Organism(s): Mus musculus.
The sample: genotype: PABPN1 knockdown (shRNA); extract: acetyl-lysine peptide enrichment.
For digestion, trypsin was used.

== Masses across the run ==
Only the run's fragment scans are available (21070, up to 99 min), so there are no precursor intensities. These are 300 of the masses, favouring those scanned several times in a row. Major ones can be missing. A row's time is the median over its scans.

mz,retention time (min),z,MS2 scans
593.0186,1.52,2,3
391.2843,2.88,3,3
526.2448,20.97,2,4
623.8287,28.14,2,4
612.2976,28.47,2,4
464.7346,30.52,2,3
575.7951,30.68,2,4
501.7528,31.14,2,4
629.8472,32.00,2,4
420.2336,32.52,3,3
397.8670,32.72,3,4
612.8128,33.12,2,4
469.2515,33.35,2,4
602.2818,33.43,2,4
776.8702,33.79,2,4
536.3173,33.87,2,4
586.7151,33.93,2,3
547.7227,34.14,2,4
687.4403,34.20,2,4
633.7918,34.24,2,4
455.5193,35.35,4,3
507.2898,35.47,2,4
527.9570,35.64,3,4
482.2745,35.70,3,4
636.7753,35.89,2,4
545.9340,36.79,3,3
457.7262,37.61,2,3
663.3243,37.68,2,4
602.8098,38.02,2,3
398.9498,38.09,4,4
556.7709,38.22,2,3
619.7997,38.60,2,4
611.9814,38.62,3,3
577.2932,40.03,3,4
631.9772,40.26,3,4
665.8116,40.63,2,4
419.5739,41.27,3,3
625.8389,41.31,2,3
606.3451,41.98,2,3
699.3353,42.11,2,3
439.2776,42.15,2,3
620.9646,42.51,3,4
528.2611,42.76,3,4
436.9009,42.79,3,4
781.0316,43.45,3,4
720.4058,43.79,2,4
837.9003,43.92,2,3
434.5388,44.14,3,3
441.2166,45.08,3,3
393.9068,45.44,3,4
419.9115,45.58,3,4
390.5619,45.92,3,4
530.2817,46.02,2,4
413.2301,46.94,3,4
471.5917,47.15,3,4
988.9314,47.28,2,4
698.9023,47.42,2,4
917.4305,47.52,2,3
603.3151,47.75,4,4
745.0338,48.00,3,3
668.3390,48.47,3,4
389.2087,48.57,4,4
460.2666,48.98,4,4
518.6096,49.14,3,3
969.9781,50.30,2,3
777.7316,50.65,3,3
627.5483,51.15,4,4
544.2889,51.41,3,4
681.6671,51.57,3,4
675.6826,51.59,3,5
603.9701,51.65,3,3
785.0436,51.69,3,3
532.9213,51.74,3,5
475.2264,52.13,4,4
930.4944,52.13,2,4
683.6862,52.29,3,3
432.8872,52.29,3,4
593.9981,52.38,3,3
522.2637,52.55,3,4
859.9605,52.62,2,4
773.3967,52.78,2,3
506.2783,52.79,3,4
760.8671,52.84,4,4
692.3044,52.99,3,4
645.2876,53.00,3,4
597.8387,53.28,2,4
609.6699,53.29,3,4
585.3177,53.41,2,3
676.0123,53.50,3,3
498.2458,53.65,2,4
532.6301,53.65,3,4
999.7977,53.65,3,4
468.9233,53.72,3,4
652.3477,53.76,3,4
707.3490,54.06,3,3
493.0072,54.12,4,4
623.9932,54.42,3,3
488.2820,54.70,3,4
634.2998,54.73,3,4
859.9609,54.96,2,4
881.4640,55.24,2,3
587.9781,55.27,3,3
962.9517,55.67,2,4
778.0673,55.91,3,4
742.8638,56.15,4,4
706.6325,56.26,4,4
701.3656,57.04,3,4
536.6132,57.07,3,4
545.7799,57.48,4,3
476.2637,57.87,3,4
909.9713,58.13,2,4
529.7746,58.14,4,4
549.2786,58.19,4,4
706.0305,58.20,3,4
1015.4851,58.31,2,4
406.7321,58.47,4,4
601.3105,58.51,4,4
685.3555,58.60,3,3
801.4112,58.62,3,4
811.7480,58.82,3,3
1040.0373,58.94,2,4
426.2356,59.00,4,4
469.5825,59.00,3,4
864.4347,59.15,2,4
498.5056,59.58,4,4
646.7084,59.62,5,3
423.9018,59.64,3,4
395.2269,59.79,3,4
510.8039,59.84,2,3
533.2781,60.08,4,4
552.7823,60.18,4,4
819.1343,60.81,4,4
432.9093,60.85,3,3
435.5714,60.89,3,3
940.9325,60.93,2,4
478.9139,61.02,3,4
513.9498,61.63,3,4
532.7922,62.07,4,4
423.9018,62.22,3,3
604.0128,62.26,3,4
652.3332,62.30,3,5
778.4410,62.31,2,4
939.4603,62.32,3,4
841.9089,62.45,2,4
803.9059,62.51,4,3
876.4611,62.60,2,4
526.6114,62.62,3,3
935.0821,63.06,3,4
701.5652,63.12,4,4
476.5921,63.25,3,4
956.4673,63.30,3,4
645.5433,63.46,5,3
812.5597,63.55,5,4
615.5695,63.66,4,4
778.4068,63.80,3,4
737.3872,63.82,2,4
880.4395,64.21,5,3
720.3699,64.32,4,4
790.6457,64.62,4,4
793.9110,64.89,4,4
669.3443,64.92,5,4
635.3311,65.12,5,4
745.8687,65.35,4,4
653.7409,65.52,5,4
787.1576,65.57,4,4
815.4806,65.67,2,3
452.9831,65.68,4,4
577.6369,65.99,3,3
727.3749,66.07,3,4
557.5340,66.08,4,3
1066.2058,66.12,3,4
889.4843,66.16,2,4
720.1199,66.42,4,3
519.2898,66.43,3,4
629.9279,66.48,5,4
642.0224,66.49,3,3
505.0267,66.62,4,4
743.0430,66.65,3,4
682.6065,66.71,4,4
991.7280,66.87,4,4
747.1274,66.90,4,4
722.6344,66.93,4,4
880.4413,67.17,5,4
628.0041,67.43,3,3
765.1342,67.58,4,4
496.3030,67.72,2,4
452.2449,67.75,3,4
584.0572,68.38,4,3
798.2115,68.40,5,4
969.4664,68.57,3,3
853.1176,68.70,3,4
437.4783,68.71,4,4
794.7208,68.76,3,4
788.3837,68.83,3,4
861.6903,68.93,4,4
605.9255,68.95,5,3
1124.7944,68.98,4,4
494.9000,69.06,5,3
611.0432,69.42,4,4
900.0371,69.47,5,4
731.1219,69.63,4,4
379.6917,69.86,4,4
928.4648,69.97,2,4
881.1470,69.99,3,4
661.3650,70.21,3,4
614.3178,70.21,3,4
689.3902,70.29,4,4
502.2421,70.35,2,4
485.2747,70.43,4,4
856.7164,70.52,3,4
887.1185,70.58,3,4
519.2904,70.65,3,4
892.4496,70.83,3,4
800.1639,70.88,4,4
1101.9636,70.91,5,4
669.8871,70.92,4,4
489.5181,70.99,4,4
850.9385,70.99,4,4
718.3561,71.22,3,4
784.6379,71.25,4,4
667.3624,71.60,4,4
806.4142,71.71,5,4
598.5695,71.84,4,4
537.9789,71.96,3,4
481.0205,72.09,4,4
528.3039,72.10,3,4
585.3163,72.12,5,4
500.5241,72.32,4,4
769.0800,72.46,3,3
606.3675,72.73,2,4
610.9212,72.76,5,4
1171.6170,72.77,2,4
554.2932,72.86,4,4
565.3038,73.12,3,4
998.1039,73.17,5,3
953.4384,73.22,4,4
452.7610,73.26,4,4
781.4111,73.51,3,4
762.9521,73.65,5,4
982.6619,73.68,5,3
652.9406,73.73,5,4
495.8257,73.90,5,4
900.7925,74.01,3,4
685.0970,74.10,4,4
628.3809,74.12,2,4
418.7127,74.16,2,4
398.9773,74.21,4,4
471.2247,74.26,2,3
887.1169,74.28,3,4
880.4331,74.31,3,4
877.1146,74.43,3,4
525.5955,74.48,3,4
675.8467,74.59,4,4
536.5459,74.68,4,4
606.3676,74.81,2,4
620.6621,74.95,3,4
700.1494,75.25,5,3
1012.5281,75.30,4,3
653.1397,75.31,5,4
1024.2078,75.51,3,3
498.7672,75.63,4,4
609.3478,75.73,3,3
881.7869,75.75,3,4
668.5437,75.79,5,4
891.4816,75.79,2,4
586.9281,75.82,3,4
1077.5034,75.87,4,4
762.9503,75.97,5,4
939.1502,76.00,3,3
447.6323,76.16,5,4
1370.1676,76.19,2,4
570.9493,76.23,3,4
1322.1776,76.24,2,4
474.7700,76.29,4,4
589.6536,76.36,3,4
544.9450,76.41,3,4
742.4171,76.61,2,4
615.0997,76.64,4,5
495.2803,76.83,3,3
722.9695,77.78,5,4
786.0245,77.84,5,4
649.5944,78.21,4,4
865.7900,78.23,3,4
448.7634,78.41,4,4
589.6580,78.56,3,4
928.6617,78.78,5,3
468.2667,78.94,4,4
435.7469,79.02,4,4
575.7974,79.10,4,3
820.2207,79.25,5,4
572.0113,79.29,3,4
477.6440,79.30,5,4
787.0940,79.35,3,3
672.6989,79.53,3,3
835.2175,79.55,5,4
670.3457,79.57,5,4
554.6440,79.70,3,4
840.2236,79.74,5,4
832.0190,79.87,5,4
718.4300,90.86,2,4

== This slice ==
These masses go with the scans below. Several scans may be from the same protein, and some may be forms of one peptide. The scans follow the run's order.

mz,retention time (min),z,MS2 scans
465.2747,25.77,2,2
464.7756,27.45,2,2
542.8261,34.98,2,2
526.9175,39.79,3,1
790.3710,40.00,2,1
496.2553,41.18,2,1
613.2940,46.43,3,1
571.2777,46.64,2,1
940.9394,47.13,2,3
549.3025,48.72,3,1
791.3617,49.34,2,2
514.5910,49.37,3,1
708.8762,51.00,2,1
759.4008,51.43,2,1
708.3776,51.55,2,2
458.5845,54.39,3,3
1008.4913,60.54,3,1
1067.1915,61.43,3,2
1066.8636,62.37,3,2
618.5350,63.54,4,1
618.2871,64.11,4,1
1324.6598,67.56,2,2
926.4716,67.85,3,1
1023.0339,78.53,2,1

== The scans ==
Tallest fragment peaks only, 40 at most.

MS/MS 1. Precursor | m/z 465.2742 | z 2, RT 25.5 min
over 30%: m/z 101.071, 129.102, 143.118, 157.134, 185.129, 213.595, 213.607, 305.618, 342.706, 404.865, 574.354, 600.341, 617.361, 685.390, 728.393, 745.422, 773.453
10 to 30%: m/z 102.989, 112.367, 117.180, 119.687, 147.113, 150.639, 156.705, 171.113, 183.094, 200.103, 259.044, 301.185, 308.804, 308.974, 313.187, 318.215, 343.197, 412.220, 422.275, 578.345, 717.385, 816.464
Match: IAQAVEK[Carbamyl]K
Certainty: highly likely, 90%
Labelled peaks: 157.134 = a(2)+, 728.393 = y(6)-NH3+, 745.422 = y(6)+, 617.361 = y(5)+, 600.341 = y(5)-NH3+, 129.102 = y(1)-H2O+, 101.071 = imm(Q), 185.129 = b(2)+, 816.464 = y(7)+, 313.187 = b(3)+, 147.113 = y(1)+, 301.185 = y(2)-NH3+, 318.215 = y(2)+

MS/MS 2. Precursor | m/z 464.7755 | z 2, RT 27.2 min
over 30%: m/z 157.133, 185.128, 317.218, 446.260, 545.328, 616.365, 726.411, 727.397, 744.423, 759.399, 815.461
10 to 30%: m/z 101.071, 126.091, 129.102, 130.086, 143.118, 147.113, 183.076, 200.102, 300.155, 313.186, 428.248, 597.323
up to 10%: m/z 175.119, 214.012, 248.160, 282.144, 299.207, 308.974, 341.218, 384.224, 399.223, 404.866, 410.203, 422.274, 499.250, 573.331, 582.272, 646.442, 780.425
Against scan 1, this peptide measures about 1.00 Da lighter. The peaks in common include that scan's b(2)+, b(3)+ and y(1)+. Moved by the same mass: that scan's y(2)+ to 317.218, y(5)+ to 616.365, y(6)+ to 744.423, y(7)+ to 815.461.
Match: IAQAVEK[Acetyl]K
Certainty: almost certain, 99%
Labelled peaks: 616.365 = y(5)+, 726.411 = y(6)-H2O+, 815.461 = y(7)+, 317.218 = y(2)+, 744.423 = y(6)+, 157.133 = a(2)+, 545.328 = y(4)+, 727.397 = y(6)-NH3+, 446.260 = y(3)+, 185.128 = b(2)+, 428.248 = y(3)-H2O+, 101.071 = imm(Q), 126.091 = imm(K(ac)-NH3), 129.102 = y(1)-H2O+, 200.102 = internal AQ, 147.113 = y(1)+, 313.186 = b(3)+, 143.118 = imm(K(ac)), 300.155 = internal EK[Acetyl], 130.086 = y(1)-NH3+, 282.144 = internal EK[Acetyl]-H2O, 399.223 = internal VEK[Acetyl], 299.207 = y(2)-H2O+, 384.224 = b(4)+

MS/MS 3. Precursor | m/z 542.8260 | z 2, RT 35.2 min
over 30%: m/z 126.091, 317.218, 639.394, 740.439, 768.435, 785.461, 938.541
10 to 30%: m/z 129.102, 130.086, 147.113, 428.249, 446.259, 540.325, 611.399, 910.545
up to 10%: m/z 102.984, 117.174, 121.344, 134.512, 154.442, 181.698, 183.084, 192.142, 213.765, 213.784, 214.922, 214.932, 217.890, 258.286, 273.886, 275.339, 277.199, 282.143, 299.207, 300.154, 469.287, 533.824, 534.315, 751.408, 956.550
Compared with scan 2, this peptide measures about 156.10 Da heavier. The peaks in common include scan 2's y(1)+, y(2)+ and y(3)+. Moved by the same mass: scan 2's b(3)+ to 469.287 (b(4)+ here), b(4)+ to 540.325 (b(5)+ here).
Match: RIAQAVEK[Acetyl]K
Certainty: almost certain, 99%
Labelled peaks: 768.435 = b(7)+, 126.091 = imm(K(ac)-NH3), 317.218 = y(2)+, 639.394 = b(6)+, 938.541 = b(8)+, 740.439 = a(7)+, 147.113 = y(1)+, 611.399 = a(6)+, 910.545 = a(8)+, 129.102 = y(1)-H2O+, 130.086 = y(1)-NH3+, 446.259 = y(3)+, 540.325 = b(5)+, 428.249 = y(3)-H2O+, 751.408 = b(7)-NH3+, 534.315 = p-NH3++, 300.154 = internal EK[Acetyl], 299.207 = y(2)-H2O+, 533.824 = p-H2O++, 469.287 = b(4)+, 282.143 = internal EK[Acetyl]-H2O

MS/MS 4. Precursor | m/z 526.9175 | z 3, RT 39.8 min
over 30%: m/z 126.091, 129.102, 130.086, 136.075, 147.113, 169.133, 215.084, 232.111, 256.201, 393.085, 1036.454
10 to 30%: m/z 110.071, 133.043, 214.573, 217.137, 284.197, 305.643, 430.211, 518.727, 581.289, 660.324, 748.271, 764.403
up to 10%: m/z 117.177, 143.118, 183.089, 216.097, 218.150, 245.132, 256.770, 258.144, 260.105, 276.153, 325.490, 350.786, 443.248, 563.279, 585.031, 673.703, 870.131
Match: C[Carbamidomethyl]VK[Acetyl]LC[Carbamidomethyl]TGHEYAAK
Certainty: highly likely, 90%
Labelled peaks: 232.111 = a(2)+, 126.091 = imm(K(ac)-NH3), 129.102 = y(1)-H2O+, 147.113 = y(1)+, 130.086 = y(1)-NH3+, 256.201 = internal K[Acetyl]L-CO, 1036.454 = y(9)+, 136.075 = imm(Y), 430.211 = b(3)+, 110.071 = imm(H), 660.324 = y(11)++, 581.289 = y(5)+, 284.197 = internal K[Acetyl]L, 518.727 = y(9)++, 133.043 = a(1)+, 218.150 = y(2)+, 563.279 = y(5)-H2O+, 143.118 = imm(K(ac)), 260.105 = b(2)+

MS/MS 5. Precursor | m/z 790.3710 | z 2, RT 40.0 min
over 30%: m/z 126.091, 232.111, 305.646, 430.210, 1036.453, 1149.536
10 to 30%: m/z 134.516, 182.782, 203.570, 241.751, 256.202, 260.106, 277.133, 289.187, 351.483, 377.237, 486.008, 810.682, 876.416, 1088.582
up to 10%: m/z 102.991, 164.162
Match: C[Carbamidomethyl]VK[Acetyl]LC[Carbamidomethyl]TGHEYAAK selected as M+1
Certainty: highly likely, 90%
Labelled peaks: 232.111 = a(2)+, 430.210 = b(3)+, 1149.536 = y(10)+, 1036.453 = y(9)+, 126.091 = imm(K(ac)-NH3), 876.416 = y(8)+, 289.187 = y(3)+, 260.106 = b(2)+

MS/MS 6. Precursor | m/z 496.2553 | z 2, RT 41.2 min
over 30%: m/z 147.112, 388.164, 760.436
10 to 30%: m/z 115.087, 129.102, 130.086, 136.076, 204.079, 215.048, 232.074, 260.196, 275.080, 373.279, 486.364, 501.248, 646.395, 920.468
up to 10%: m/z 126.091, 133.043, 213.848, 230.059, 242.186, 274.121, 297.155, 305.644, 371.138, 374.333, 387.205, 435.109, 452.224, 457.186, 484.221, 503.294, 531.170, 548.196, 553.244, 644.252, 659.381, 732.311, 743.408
Match: AC[Carbamidomethyl]NC[Carbamidomethyl]LLLK
Certainty: almost certain, 99%
Labelled peaks: 760.436 = y(6)+, 147.112 = y(1)+, 388.164 = internal NC[Carbamidomethyl]L, 646.395 = y(5)+, 232.074 = b(2)+, 501.248 = internal NC[Carbamidomethyl]LL, 275.080 = internal C[Carbamidomethyl]N, 130.086 = y(1)-NH3+, 920.468 = y(7)+, 129.102 = y(1)-H2O+, 260.196 = y(2)+, 373.279 = y(3)+, 204.079 = a(2)+, 486.364 = y(4)+, 387.205 = internal C[Carbamidomethyl]LL, 133.043 = imm(C(cam)), 743.408 = y(6)-NH3+, 452.224 = y(7)-NH3++, 732.311 = b(6)+, 274.121 = internal C[Carbamidomethyl]L, 548.196 = internal C[Carbamidomethyl]NC[Carbamidomethyl]L, 435.109 = internal C[Carbamidomethyl]NC[Carbamidomethyl], 242.186 = y(2)-H2O+

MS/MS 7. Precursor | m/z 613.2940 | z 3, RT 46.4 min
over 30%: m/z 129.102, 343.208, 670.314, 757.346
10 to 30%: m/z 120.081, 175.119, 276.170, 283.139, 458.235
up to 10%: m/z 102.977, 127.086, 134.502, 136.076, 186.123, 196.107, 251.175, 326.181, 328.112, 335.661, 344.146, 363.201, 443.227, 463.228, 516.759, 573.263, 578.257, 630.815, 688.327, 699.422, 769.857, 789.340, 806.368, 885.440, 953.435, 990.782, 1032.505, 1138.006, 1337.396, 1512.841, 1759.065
Match: NGKYDLDFKSPDDPAR
Certainty: almost certain, 99%
Labelled peaks: 343.208 = y(3)+, 757.346 = y(7)+, 670.314 = y(6)+, 120.081 = imm(F), 458.235 = y(4)+, 283.139 = b(3)-NH3+, 175.119 = y(1)+, 276.170 = internal FK, 186.123 = internal GK, 335.661 = y(6)++, 573.263 = y(5)+, 885.440 = y(8)+, 953.435 = b(8)+, 578.257 = b(5)+, 136.076 = imm(Y), 326.181 = y(3)-NH3+, 516.759 = y(9)++, 806.368 = b(7)+, 1032.505 = y(9)+, 688.327 = y(12)++, 344.146 = internal DLD, 463.228 = b(4)+, 769.857 = y(13)++, 328.112 = internal PDD, 363.201 = internal FKS, 630.815 = y(11)++, 443.227 = y(8)++, 789.340 = b(7)-NH3+

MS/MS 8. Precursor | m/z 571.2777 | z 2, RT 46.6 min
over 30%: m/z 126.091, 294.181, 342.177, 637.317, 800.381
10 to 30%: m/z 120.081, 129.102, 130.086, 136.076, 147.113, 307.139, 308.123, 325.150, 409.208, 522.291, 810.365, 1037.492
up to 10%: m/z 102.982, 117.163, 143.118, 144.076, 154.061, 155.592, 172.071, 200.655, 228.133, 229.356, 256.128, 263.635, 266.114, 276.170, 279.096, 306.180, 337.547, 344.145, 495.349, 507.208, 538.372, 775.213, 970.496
Match: NGK[Acetyl]YDLDFK
Certainty: almost certain, 99%
Labelled peaks: 800.381 = y(6)+, 126.091 = imm(K(ac)-NH3), 294.181 = y(2)+, 342.177 = b(3)+, 637.317 = y(5)+, 325.150 = b(3)-NH3+, 129.102 = y(1)-H2O+, 522.291 = y(4)+, 147.113 = y(1)+, 120.081 = imm(F), 136.076 = imm(Y), 409.208 = y(3)+, 130.086 = y(1)-NH3+, 172.071 = b(2)+, 228.133 = internal GK[Acetyl], 144.076 = a(2)+, 507.208 = internal YDLD, 276.170 = y(2)-H2O+, 279.096 = internal YD, 344.145 = internal DLD, 154.061 = b(2)-H2O+, 143.118 = imm(K(ac))

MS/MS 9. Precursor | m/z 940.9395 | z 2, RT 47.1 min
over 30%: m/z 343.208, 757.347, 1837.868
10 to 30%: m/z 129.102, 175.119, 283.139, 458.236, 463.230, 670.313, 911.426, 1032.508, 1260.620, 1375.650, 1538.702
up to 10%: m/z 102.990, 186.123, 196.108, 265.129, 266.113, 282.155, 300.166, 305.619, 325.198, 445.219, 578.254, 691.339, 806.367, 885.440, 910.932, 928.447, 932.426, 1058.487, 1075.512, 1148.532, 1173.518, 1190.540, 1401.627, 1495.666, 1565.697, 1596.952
Relative to scan 7, this peptide measures about 43.00 Da heavier. The peaks in common include scan 7's b(4)+, b(5)+, b(7)+, y(1)+, y(3)+, y(4)+, y(6)+ and y(7)+. Shifted by that mass: scan 7's y(8)+ to 928.447, y(9)+ to 1075.512.
Match: NGKYDLDFK[Carbamyl]SPDDPAR
Certainty: highly likely, 90%
Labelled peaks: 343.208 = y(3)+, 757.347 = y(7)+, 670.313 = y(6)+, 458.236 = y(4)+, 283.139 = b(3)-NH3+, 463.230 = b(4)+, 175.119 = y(1)+, 911.426 = y(8)-NH3+, 691.339 = b(6)+, 578.254 = b(5)+, 806.367 = b(7)+, 1058.487 = y(9)-NH3+, 186.123 = internal GK, 300.166 = b(3)+, 282.155 = b(3)-H2O+, 1401.627 = y(12)-NH3+, 1173.518 = y(10)-NH3+, 1190.540 = y(10)+, 1075.512 = y(9)+, 928.447 = y(8)+, 932.426 = p-NH3++, 325.198 = y(3)-H2O+, 445.219 = b(4)-H2O+

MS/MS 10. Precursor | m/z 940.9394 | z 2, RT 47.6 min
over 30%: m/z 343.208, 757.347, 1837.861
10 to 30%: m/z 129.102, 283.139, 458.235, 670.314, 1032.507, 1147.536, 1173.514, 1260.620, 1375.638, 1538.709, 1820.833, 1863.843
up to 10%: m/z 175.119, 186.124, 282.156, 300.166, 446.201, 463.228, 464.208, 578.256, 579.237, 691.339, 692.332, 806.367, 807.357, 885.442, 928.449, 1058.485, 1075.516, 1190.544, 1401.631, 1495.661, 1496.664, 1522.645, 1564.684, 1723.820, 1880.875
The same precursor as scan 9 and at about the same time. Recurring here: scan 9's y(1)+, y(3)+, y(4)+, y(6)+, y(7)+, y(8)+, y(9)+ and y(10)+.
Match: NGKYDLDFK[Carbamyl]SPDDPAR
Certainty: highly likely, 85%
Labelled peaks: 343.208 = y(3)+, 757.347 = y(7)+, 670.314 = y(6)+, 458.235 = y(4)+, 283.139 = b(3)-NH3+, 1173.514 = y(10)-NH3+, 175.119 = y(1)+, 1564.684 = y(13)-NH3+, 1075.516 = y(9)+, 463.228 = b(4)+, 1401.631 = y(12)-NH3+, 1880.875 = p+, 1058.485 = y(9)-NH3+, 186.124 = internal GK, 1190.544 = y(10)+, 806.367 = b(7)+, 578.256 = b(5)+, 928.449 = y(8)+, 446.201 = b(4)-NH3+, 300.166 = b(3)+, 282.156 = b(3)-H2O+, 691.339 = b(6)+

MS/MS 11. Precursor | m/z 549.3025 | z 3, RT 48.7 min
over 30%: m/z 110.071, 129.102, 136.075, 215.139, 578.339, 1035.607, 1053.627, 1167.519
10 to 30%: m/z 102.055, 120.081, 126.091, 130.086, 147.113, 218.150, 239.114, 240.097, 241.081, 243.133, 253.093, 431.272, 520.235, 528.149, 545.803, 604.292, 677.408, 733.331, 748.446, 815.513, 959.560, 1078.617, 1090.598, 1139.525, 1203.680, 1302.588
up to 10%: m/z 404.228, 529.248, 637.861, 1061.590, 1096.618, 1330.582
Match: IEEALGDK[Acetyl]AVFAGRK
Certainty: almost certain, 99%
Labelled peaks: 129.102 = y(1)-H2O+, 578.339 = y(5)+, 215.139 = a(2)+, 1090.598 = y(10)+, 102.055 = imm(E), 677.408 = y(6)+, 243.133 = b(2)+, 126.091 = imm(K(ac)-NH3), 748.446 = y(7)+, 147.113 = y(1)+, 1203.680 = y(11)+, 120.081 = imm(F), 130.086 = y(1)-NH3+, 431.272 = y(4)+, 545.803 = y(10)++, 637.861 = y(12)++
Likely also present: HDC[Carbamidomethyl]DLLREQYEEEQEAK/4 at m/z 548.74, with 218.150 = y(2)+, 253.093 = b(2)+, 528.149 = b(4)+, 604.292 = y(5)+, 733.331 = y(6)+, 1167.519 = b(9)+, 1330.582 = b(10)+

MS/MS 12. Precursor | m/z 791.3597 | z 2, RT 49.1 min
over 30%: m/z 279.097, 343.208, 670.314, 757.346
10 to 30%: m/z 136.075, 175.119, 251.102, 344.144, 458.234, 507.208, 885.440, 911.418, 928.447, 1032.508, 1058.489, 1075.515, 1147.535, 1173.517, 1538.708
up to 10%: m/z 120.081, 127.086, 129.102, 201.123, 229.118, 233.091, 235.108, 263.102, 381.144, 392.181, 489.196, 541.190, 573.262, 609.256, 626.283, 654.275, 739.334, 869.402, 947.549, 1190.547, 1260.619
Against scan 10, this peptide measures about 299.16 Da lighter. The peaks in common include scan 10's y(1)+, y(3)+, y(4)+, y(6)+, y(7)+, y(8)+, y(9)+ and y(10)+. Shifted by that mass: scan 10's b(5)+ to 279.097 (b(2)+ here), b(6)+ to 392.181 (b(3)+ here), b(7)+ to 507.208 (b(4)+ here).
Match: YDLDFK[Carbamyl]SPDDPAR
Certainty: highly likely, 90%
Labelled peaks: 757.346 = y(7)+, 343.208 = y(3)+, 670.314 = y(6)+, 279.097 = b(2)+, 136.075 = imm(Y), 911.418 = y(8)-NH3+, 458.234 = y(4)+, 928.447 = y(8)+, 507.208 = b(4)+, 1173.517 = y(10)-NH3+, 1058.489 = y(9)-NH3+, 251.102 = a(2)+, 1075.515 = y(9)+, 175.119 = y(1)+, 344.144 = internal DLD, 120.081 = imm(F), 1190.547 = y(10)+, 229.118 = internal DL, 626.283 = a(5)+, 392.181 = b(3)+, 654.275 = b(5)+, 739.334 = y(7)-H2O+, 263.102 = internal DF, 235.108 = internal DF-CO, 201.123 = internal DL-CO, 573.262 = y(5)+, 489.196 = b(4)-H2O+

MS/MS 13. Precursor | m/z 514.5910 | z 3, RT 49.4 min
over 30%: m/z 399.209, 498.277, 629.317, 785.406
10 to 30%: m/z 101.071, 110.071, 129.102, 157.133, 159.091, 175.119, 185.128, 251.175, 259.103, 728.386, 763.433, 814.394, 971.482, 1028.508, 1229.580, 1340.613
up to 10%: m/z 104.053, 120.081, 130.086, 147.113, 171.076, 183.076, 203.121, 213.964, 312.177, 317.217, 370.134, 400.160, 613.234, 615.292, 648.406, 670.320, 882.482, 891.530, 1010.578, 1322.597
Match: LAQSNGWGVMVSHR
Certainty: almost certain, 99%
Labelled peaks: 629.317 = y(5)+, 785.406 = y(7)+, 399.209 = y(3)+, 498.277 = y(4)+, 157.133 = a(2)+, 110.071 = imm(H), 175.119 = y(1)+, 728.386 = y(6)+, 159.091 = imm(W), 185.128 = b(2)+, 1340.613 = y(12)-NH3+, 1028.508 = y(9)+, 101.071 = imm(Q), 1229.580 = y(11)+, 971.482 = y(8)+, 259.103 = internal SNG, 670.320 = y(12)-H2O++, 312.177 = y(2)+, 104.053 = imm(M), 615.292 = y(11)++

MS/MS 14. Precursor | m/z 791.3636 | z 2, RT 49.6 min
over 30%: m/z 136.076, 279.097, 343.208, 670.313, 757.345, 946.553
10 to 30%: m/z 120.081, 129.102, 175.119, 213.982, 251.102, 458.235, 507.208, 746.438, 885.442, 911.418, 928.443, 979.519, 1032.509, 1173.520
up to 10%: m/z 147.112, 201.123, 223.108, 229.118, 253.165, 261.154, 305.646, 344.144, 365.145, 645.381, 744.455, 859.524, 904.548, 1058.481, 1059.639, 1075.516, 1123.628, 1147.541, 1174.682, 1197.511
Match: YDLDFK[Acetyl]SPDDPAR selected as M+1
Certainty: highly likely, 95%
Labelled peaks: 757.345 = y(7)+, 343.208 = y(3)+, 670.313 = y(6)+, 279.097 = b(2)+, 136.076 = imm(Y), 507.208 = b(4)+, 911.418 = b(7)+, 458.235 = y(4)+, 175.119 = y(1)+, 251.102 = a(2)+, 120.081 = imm(F), 344.144 = internal DLD, 201.123 = internal DL-CO, 229.118 = internal DL

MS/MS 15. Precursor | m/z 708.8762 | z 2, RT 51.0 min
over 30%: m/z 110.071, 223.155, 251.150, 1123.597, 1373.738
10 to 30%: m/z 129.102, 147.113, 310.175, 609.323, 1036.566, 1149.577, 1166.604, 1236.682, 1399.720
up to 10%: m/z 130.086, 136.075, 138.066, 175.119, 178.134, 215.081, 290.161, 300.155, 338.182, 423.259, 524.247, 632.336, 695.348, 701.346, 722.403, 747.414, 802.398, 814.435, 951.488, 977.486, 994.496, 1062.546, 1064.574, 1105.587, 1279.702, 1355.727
Match: HISGEK[Carbamyl]LGELYK
Certainty: highly likely, 90%
Labelled peaks: 223.155 = a(2)+, 251.150 = b(2)+, 110.071 = imm(H), 1166.604 = y(10)+, 1149.577 = y(10)-NH3+, 129.102 = y(1)-H2O+, 147.113 = y(1)+, 310.175 = y(2)+, 609.323 = y(5)+, 994.496 = b(9)+, 136.075 = imm(Y), 722.403 = y(6)+, 423.259 = y(3)+, 130.086 = y(1)-NH3+, 338.182 = b(3)+, 300.155 = internal LGE, 524.247 = b(5)+, 1062.546 = y(9)-NH3+, 695.348 = b(6)+

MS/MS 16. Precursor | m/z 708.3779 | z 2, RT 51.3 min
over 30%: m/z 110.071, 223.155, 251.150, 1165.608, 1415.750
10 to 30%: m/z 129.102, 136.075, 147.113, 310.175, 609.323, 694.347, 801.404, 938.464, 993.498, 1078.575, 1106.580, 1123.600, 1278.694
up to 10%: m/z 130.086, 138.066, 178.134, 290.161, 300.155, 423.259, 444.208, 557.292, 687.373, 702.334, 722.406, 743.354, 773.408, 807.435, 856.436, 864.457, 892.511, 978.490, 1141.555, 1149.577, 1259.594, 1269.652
Compared with scan 15, the neutral mass is about 1.00 Da lighter. Shared peaks include scan 15's b(2)+, y(1)+, y(2)+, y(3)+, y(5)+ and y(6)+. Moved by the same mass: that scan's b(6)+ to 694.347, b(9)+ to 993.498, y(10)+ to 1165.608.
Match: HISGEK[Acetyl]LGELYK
Certainty: almost certain, 99%
Labelled peaks: 1165.608 = y(10)+, 223.155 = a(2)+, 110.071 = imm(H), 251.150 = b(2)+, 1415.750 = p+, 993.498 = b(9)+, 1106.580 = b(10)+, 1278.694 = y(11)+, 609.323 = y(5)+, 310.175 = y(2)+, 1078.575 = y(9)+, 136.075 = imm(Y), 694.347 = b(6)+, 129.102 = y(1)-H2O+, 147.113 = y(1)+, 807.435 = b(7)+, 722.406 = y(6)+, 130.086 = y(1)-NH3+, 423.259 = y(3)+, 892.511 = y(7)+, 864.457 = b(8)+, 300.155 = internal EK[Acetyl], 444.208 = internal SGEK[Acetyl], 1269.652 = b(11)+

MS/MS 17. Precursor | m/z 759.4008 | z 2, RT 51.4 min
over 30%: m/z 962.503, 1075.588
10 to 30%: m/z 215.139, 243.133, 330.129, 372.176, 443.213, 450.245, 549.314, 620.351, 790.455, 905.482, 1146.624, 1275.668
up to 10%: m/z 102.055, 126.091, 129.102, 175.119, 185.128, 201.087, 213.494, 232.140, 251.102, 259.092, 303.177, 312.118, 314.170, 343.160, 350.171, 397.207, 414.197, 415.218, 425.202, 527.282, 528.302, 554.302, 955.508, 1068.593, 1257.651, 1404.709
Compared with scan 11, this peptide measures about 128.10 Da lighter. Shared peaks include scan 11's b(2)+. Shifted by that mass: that scan's y(4)+ to 303.177 (y(3)+ here), y(5)+ to 450.245 (y(4)+ here), y(6)+ to 549.314 (y(5)+ here), y(7)+ to 620.351 (y(6)+ here), y(10)+ to 962.503 (y(9)+ here).
Match: IEEALGDK[Acetyl]AVFAGR
Certainty: almost certain, 99%
Labelled peaks: 962.503 = y(9)+, 1075.588 = y(10)+, 243.133 = b(2)+, 790.455 = y(7)+, 450.245 = y(4)+, 1275.668 = y(12)+, 1146.624 = y(11)+, 215.139 = a(2)+, 905.482 = y(8)+, 620.351 = y(6)+, 443.213 = b(4)+, 372.176 = b(3)+, 330.129 = internal EEA, 549.314 = y(5)+, 303.177 = y(3)+, 232.140 = y(2)+, 201.087 = internal EA, 312.118 = internal EEA-H2O, 259.092 = internal EE, 1257.651 = y(12)-H2O+, 415.218 = a(4)+, 175.119 = y(1)+, 126.091 = imm(K(ac)-NH3), 425.202 = b(4)-H2O+, 314.170 = internal EAL, 1404.709 = y(13)+, 343.160 = internal GDK[Acetyl], 185.128 = internal AL, 102.055 = imm(E), 414.197 = internal GDK[Acetyl]A
Likely also present: SYVVLSWKPPGQR/2 at m/z 758.91, with 251.102 = b(2)+, 350.171 = b(3)+, 554.302 = y(5)+, 955.508 = y(8)+, 1068.593 = y(9)+

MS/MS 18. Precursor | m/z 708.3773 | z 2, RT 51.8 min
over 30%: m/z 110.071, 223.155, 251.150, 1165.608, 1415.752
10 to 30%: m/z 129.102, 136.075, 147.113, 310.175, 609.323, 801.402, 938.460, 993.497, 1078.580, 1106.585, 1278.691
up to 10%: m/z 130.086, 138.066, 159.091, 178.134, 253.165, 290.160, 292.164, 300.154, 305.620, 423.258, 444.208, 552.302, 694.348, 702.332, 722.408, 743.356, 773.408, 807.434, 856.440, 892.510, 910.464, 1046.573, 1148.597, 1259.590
Same precursor as scan 16 and at about the same time. Recurring here: scan 16's y(2)+, y(3)+, y(5)+, y(6)+, y(7)+, y(9)+, y(10)+ and y(11)+.
Match: HISGEK[Acetyl]LGELYK
Certainty: almost certain, 99%
Labelled peaks: 1165.608 = y(10)+, 223.155 = a(2)+, 110.071 = imm(H), 251.150 = b(2)+, 1415.752 = p+, 993.497 = b(9)+, 1078.580 = y(9)+, 609.323 = y(5)+, 1106.585 = b(10)+, 147.113 = y(1)+, 310.175 = y(2)+, 129.102 = y(1)-H2O+, 136.075 = imm(Y), 1278.691 = y(11)+, 694.348 = b(6)+, 130.086 = y(1)-NH3+, 722.408 = y(6)+, 892.510 = y(7)+, 807.434 = b(7)+, 423.258 = y(3)+, 444.208 = internal SGEK[Acetyl], 300.154 = internal EK[Acetyl], 292.164 = y(2)-H2O+, 552.302 = y(4)+

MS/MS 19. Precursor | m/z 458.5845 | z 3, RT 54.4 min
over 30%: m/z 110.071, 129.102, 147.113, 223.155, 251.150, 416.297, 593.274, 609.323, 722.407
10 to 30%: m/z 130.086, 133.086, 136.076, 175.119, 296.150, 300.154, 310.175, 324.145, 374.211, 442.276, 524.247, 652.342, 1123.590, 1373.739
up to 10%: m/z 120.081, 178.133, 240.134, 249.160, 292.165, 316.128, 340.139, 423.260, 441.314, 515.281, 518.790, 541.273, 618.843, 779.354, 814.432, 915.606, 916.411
Compared with scan 18, the neutral mass is about 42.01 Da lighter. The peaks in common include that scan's b(2)+, y(1)+, y(2)+, y(3)+, y(5)+ and y(6)+. Moved by the same mass: scan 18's b(6)+ to 652.342, y(10)+ to 1123.590.
Match: HISGEKLGELYK
Certainty: almost certain, 99%
Labelled peaks: 110.071 = imm(H), 129.102 = y(1)-H2O+, 609.323 = y(5)+, 223.155 = a(2)+, 251.150 = b(2)+, 722.407 = y(6)+, 147.113 = y(1)+, 130.086 = y(1)-NH3+, 524.247 = b(5)+, 136.076 = imm(Y), 310.175 = y(2)+, 1123.590 = y(10)+, 1373.739 = p+, 300.154 = internal LGE, 652.342 = b(6)+, 374.211 = b(7)-H2O++, 618.843 = y(11)++, 423.260 = y(3)+, 292.165 = y(2)-H2O+, 518.790 = y(9)++

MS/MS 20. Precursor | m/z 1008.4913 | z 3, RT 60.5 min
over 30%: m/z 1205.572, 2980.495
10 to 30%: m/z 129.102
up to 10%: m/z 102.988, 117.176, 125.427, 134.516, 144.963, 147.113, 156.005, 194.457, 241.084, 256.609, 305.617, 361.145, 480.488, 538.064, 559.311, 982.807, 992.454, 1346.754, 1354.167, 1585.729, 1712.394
Match: no peptide assigned

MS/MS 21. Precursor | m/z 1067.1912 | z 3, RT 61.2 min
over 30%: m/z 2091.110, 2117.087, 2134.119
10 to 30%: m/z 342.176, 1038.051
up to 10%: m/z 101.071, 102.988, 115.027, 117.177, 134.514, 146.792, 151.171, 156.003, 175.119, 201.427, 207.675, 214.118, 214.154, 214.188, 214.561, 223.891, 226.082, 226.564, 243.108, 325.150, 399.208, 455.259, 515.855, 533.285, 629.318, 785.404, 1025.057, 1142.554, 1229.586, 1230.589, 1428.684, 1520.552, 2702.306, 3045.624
Match: VNQIGSVTESIQAC[Carbamidomethyl]K[Acetyl]LAQSNGWGVMVSHR selected as M+1
Certainty: about even, 50%
Alternatives: VNQIGSVTESLQAC[Carbamidomethyl]K[Acetyl]LAQSNGWGVMVSHR selected as M+1 - less likely, 30%; VNQIGSVTESLQ[Deamidated]AC[Carbamidomethyl]K[Acetyl]LAQSNGWGVMVSHR - less likely, 5%
Labelled peaks for the leading candidate: 342.176 = b(3)+, 101.071 = imm(Q), 214.118 = b(2)+, 399.208 = y(3)+, 1230.589 = y(11)+ isotope, 1229.586 = y(11)+, 629.318 = y(5)+, 1428.684 = y(13)+, 175.119 = y(1)+, 1142.554 = y(10)+, 325.150 = b(3)-NH3+, 785.404 = y(7)+, 455.259 = b(4)+

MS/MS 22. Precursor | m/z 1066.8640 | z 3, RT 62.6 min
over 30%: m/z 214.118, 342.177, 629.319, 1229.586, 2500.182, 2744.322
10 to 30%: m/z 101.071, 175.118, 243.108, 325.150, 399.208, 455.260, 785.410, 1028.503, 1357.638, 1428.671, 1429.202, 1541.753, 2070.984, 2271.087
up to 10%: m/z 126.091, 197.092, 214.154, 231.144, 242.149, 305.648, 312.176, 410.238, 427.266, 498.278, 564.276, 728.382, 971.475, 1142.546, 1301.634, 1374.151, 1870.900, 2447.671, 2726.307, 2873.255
Relative to scan 13, the neutral mass is about 1656.82 Da heavier. The peaks in common include scan 13's y(3)+, y(4)+, y(5)+, y(6)+, y(7)+, y(8)+, y(9)+ and y(11)+.
Match: VNQIGSVTESIQAC[Carbamidomethyl]K[Acetyl]LAQSNGWGVMVSHR
Certainty: more likely than not, 65%
Alternatives: VNQIGSVTESLQAC[Carbamidomethyl]K[Acetyl]LAQSNGWGVMVSHR - less likely, 30%
These differ only by I and L, which have the same mass.
Labelled peaks for the leading candidate: 342.177 = b(3)+, 2744.322 = y(25)+, 1229.586 = y(11)+, 214.118 = b(2)+, 629.319 = y(5)+, 1357.638 = y(12)+, 243.108 = internal NQ, 101.071 = imm(Q), 1028.503 = y(9)+, 785.410 = y(7)+, 399.208 = y(3)+, 1428.671 = y(13)+, 175.118 = y(1)+, 2271.087 = y(20)+, 1541.753 = y(14)+, 455.260 = b(4)+, 325.150 = b(3)-NH3+, 2070.984 = y(18)+, 1429.202 = y(26)++, 214.154 = internal QI-CO, 498.278 = y(4)+, 2726.307 = y(25)-H2O+, 197.092 = b(2)-NH3+, 1142.546 = y(10)+, 427.266 = a(4)+, 971.475 = y(8)+, 126.091 = imm(K(ac)-NH3), 312.176 = y(2)+, 242.149 = internal QI, 728.382 = y(6)+

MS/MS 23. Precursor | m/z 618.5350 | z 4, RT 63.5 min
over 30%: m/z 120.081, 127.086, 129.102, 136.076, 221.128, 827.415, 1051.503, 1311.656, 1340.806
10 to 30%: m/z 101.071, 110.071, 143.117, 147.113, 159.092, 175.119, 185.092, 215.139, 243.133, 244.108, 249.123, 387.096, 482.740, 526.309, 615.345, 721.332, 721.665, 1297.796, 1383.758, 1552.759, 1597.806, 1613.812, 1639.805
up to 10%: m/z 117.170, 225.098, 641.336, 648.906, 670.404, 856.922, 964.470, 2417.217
Match: TFQDC[Carbamidomethyl]YSSK[Acetyl]FLSHWDHITR selected as M+1
Certainty: highly likely, 90%
Labelled peaks: 221.128 = a(2)+, 120.081 = imm(F), 136.076 = imm(Y), 1051.503 = y(8)+, 827.415 = y(6)+, 1311.656 = y(10)+, 110.071 = imm(H), 526.309 = y(4)+, 143.117 = imm(K(ac)), 159.092 = imm(W), 101.071 = imm(Q), 482.740 = y(7)++, 215.139 = internal IT, 175.119 = y(1)+, 249.123 = b(2)+, 641.336 = y(5)+, 964.470 = y(7)+, 225.098 = internal SH

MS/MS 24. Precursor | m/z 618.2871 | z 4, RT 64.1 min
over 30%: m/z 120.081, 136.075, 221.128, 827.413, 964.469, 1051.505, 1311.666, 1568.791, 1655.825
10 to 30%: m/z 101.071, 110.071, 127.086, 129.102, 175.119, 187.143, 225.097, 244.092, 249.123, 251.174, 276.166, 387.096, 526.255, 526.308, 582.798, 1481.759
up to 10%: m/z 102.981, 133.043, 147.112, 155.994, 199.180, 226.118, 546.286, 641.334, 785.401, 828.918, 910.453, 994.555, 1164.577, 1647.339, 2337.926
Match: TFQDC[Carbamidomethyl]YSSK[Acetyl]FLSHWDHITR
Certainty: almost certain, 99%
Labelled peaks: 221.128 = a(2)+, 1311.666 = y(10)+, 120.081 = imm(F), 136.075 = imm(Y), 827.413 = y(6)+, 1568.791 = y(12)+, 1655.825 = y(13)+, 1051.505 = y(8)+, 964.469 = y(7)+, 526.308 = y(4)+, 101.071 = imm(Q), 175.119 = y(1)+, 526.255 = y(8)++, 110.071 = imm(H), 1481.759 = y(11)+, 249.123 = b(2)+, 276.166 = y(2)+, 582.798 = y(9)++, 225.097 = internal SH, 244.092 = internal QD, 641.334 = y(5)+, 133.043 = imm(C(cam)), 1164.577 = y(9)+

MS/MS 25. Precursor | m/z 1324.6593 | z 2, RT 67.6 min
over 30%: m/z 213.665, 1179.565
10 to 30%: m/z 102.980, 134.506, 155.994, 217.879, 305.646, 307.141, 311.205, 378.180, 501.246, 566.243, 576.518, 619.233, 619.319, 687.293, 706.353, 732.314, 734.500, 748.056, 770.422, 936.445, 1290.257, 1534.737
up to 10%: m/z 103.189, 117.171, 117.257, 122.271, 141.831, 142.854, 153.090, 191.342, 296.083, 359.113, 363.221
Match: AC[Carbamidomethyl]NC[Carbamidomethyl]LLLK[Acetyl]VNQIGSVTESIQAC[Carbamidomethyl]K
Certainty: highly likely, 90%
Labelled peaks: 1179.565 = y(11)+, 936.445 = y(8)+, 619.233 = b(5)+, 706.353 = y(6)+, 1534.737 = y(14)+, 378.180 = y(3)+, 307.141 = y(2)+, 732.314 = b(6)+, 619.319 = y(5)+, 501.246 = internal NC[Carbamidomethyl]LL

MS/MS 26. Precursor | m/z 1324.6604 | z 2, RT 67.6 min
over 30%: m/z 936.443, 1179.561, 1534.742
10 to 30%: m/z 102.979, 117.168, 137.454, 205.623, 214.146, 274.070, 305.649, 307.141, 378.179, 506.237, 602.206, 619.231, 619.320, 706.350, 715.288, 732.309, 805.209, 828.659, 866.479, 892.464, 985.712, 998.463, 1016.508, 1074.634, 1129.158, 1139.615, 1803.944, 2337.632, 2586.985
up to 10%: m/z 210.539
Same precursor as scan 25 and at about the same time. Recurring here: scan 25's b(6)+, y(2)+, y(3)+, y(5)+, y(6)+, y(8)+, y(11)+ and y(14)+.
Match: AC[Carbamidomethyl]NC[Carbamidomethyl]LLLK[Acetyl]VNQIGSVTESIQAC[Carbamidomethyl]K
Certainty: almost certain, 99%
Labelled peaks: 1179.561 = y(11)+, 1534.742 = y(14)+, 936.443 = y(8)+, 706.350 = y(6)+, 732.309 = b(6)+, 506.237 = y(4)+, 998.463 = b(8)-NH3+, 619.231 = b(5)+, 715.288 = b(6)-NH3+, 307.141 = y(2)+, 602.206 = b(5)-NH3+, 619.320 = y(5)+, 378.179 = y(3)+

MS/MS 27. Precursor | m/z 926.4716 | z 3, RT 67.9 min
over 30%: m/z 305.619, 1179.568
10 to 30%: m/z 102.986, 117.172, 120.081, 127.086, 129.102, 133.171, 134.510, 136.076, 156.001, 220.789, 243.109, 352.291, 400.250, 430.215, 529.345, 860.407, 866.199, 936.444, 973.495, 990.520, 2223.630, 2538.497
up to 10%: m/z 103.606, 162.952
Match: KAC[Carbamidomethyl]NC[Carbamidomethyl]LLLK[Acetyl]VNQIGSVTESIQAC[Carbamidomethyl]K selected as M+1
Certainty: less likely, 35%
Alternatives: KAC[Carbamidomethyl]NC[Carbamidomethyl]LLLK[Acetyl]VN[Deamidated]QIGSVTESIQAC[Carbamidomethyl]K - less likely, 20%
The extra dalton could be deamidation or an isotope peak.
Labelled peaks for the leading candidate: 1179.568 = y(11)+, 936.444 = y(8)+, 129.102 = y(1)-H2O+, 860.407 = b(7)+, 973.495 = b(8)+

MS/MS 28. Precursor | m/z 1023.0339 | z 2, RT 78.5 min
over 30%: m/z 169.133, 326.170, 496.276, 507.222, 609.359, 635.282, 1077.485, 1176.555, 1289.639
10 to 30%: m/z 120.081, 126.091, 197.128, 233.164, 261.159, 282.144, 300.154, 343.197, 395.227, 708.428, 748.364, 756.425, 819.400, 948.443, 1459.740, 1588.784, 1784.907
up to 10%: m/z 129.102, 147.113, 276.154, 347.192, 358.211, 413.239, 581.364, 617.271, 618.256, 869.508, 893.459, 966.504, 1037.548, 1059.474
Match: IFPVEK[Acetyl]LVEEAIQC[Carbamidomethyl]AEK
Certainty: almost certain, 99%
Labelled peaks: 1176.555 = y(10)+, 1077.485 = y(9)+, 1289.639 = y(11)+, 496.276 = internal PVEK[Acetyl], 609.359 = internal PVEK[Acetyl]L, 507.222 = y(4)+, 326.170 = internal PVE, 635.282 = y(5)+, 169.133 = internal PV-CO, 819.400 = y(7)+, 233.164 = a(2)+, 1459.740 = y(12)+, 197.128 = internal PV, 948.443 = y(8)+, 748.364 = y(6)+, 1588.784 = y(13)+, 261.159 = b(2)+, 708.428 = internal PVEK[Acetyl]LV, 756.425 = b(6)+, 126.091 = imm(K(ac)-NH3), 120.081 = imm(F), 1784.907 = y(15)+, 300.154 = internal EK[Acetyl], 282.144 = internal EK[Acetyl]-H2O, 395.227 = internal EK[Acetyl]L-H2O, 618.256 = y(5)-NH3+, 347.192 = y(3)+, 869.508 = b(7)+, 413.239 = internal EK[Acetyl]L, 358.211 = b(3)+, 1059.474 = y(9)-H2O+, 617.271 = y(5)-H2O+, 129.102 = y(1)-H2O+, 147.113 = y(1)+, 276.154 = y(2)+

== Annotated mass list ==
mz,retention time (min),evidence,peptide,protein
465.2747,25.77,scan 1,IAQAVEK[Carbamyl]K,Eno3
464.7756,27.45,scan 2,IAQAVEK[Acetyl]K,Eno3
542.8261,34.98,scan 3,RIAQAVEK[Acetyl]K,Eno3
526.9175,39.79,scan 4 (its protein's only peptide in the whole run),C[Carbamidomethyl]VK[Acetyl]LC[Carbamidomethyl]TGHEYAAK,Camk2b (rests on one peptide)
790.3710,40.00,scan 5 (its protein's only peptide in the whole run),C[Carbamidomethyl]VK[Acetyl]LC[Carbamidomethyl]TGHEYAAK selected as M+1,Camk2b (rests on one peptide)
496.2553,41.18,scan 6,AC[Carbamidomethyl]NC[Carbamidomethyl]LLLK,Eno3 (or a close relative)
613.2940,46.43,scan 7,NGKYDLDFKSPDDPAR,Eno3
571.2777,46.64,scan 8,NGK[Acetyl]YDLDFK,Eno3
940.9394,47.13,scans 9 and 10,NGKYDLDFK[Carbamyl]SPDDPAR,Eno3
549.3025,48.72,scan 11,IEEALGDK[Acetyl]AVFAGRK,Eno3
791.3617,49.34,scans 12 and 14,YDLDFK[Acetyl]SPDDPAR selected as M+1,Eno3
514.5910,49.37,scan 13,LAQSNGWGVMVSHR,Eno3 (or a close relative)
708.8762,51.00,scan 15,HISGEK[Carbamyl]LGELYK,Eno3
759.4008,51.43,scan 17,IEEALGDK[Acetyl]AVFAGR,Eno3
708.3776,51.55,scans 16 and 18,HISGEK[Acetyl]LGELYK,Eno3
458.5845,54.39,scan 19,HISGEKLGELYK,Eno3
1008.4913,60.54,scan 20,unknown,-
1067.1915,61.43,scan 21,VNQIGSVTESIQAC[Carbamidomethyl]K[Acetyl]LAQSNGWGVMVSHR selected as M+1 (I or L uncertain),Eno3 (or a close relative)
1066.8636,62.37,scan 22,VNQIGSVTESIQAC[Carbamidomethyl]K[Acetyl]LAQSNGWGVMVSHR (I or L uncertain),Eno3 (or a close relative)
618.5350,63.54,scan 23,TFQDC[Carbamidomethyl]YSSK[Acetyl]FLSHWDHITR selected as M+1,Echs1
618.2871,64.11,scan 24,TFQDC[Carbamidomethyl]YSSK[Acetyl]FLSHWDHITR,Echs1
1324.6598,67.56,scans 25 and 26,AC[Carbamidomethyl]NC[Carbamidomethyl]LLLK[Acetyl]VNQIGSVTESIQAC[Carbamidomethyl]K,Eno3
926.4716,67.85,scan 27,KAC[Carbamidomethyl]NC[Carbamidomethyl]LLLK[Acetyl]VNQIGSVTESIQAC[Carbamidomethyl]K selected as M+1 (only a guess),"Eno3, if the peptide is right"
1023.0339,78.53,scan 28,IFPVEK[Acetyl]LVEEAIQC[Carbamidomethyl]AEK,Echs1

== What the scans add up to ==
- Scans 1, 2, 3, 6, 7, 8, 9, 10, 11, 12, 13, 14, 15, 16, 17, 18, 19, 21, 22, 25 and 26: 12 peptides of Beta-enolase (Eno3, P21550). These scans cover residues 254-281, 327-372 and 413-427 of its 434 residues. 3 of the peptides could also come from a close relative. Scan 27 may belong here too.
- Scans 23, 24 and 28: 2 peptides of Enoyl-CoA hydratase, mitochondrial (Echs1, Q8BH95). These scans cover residues 107-125 and 212-228 of its 290 residues.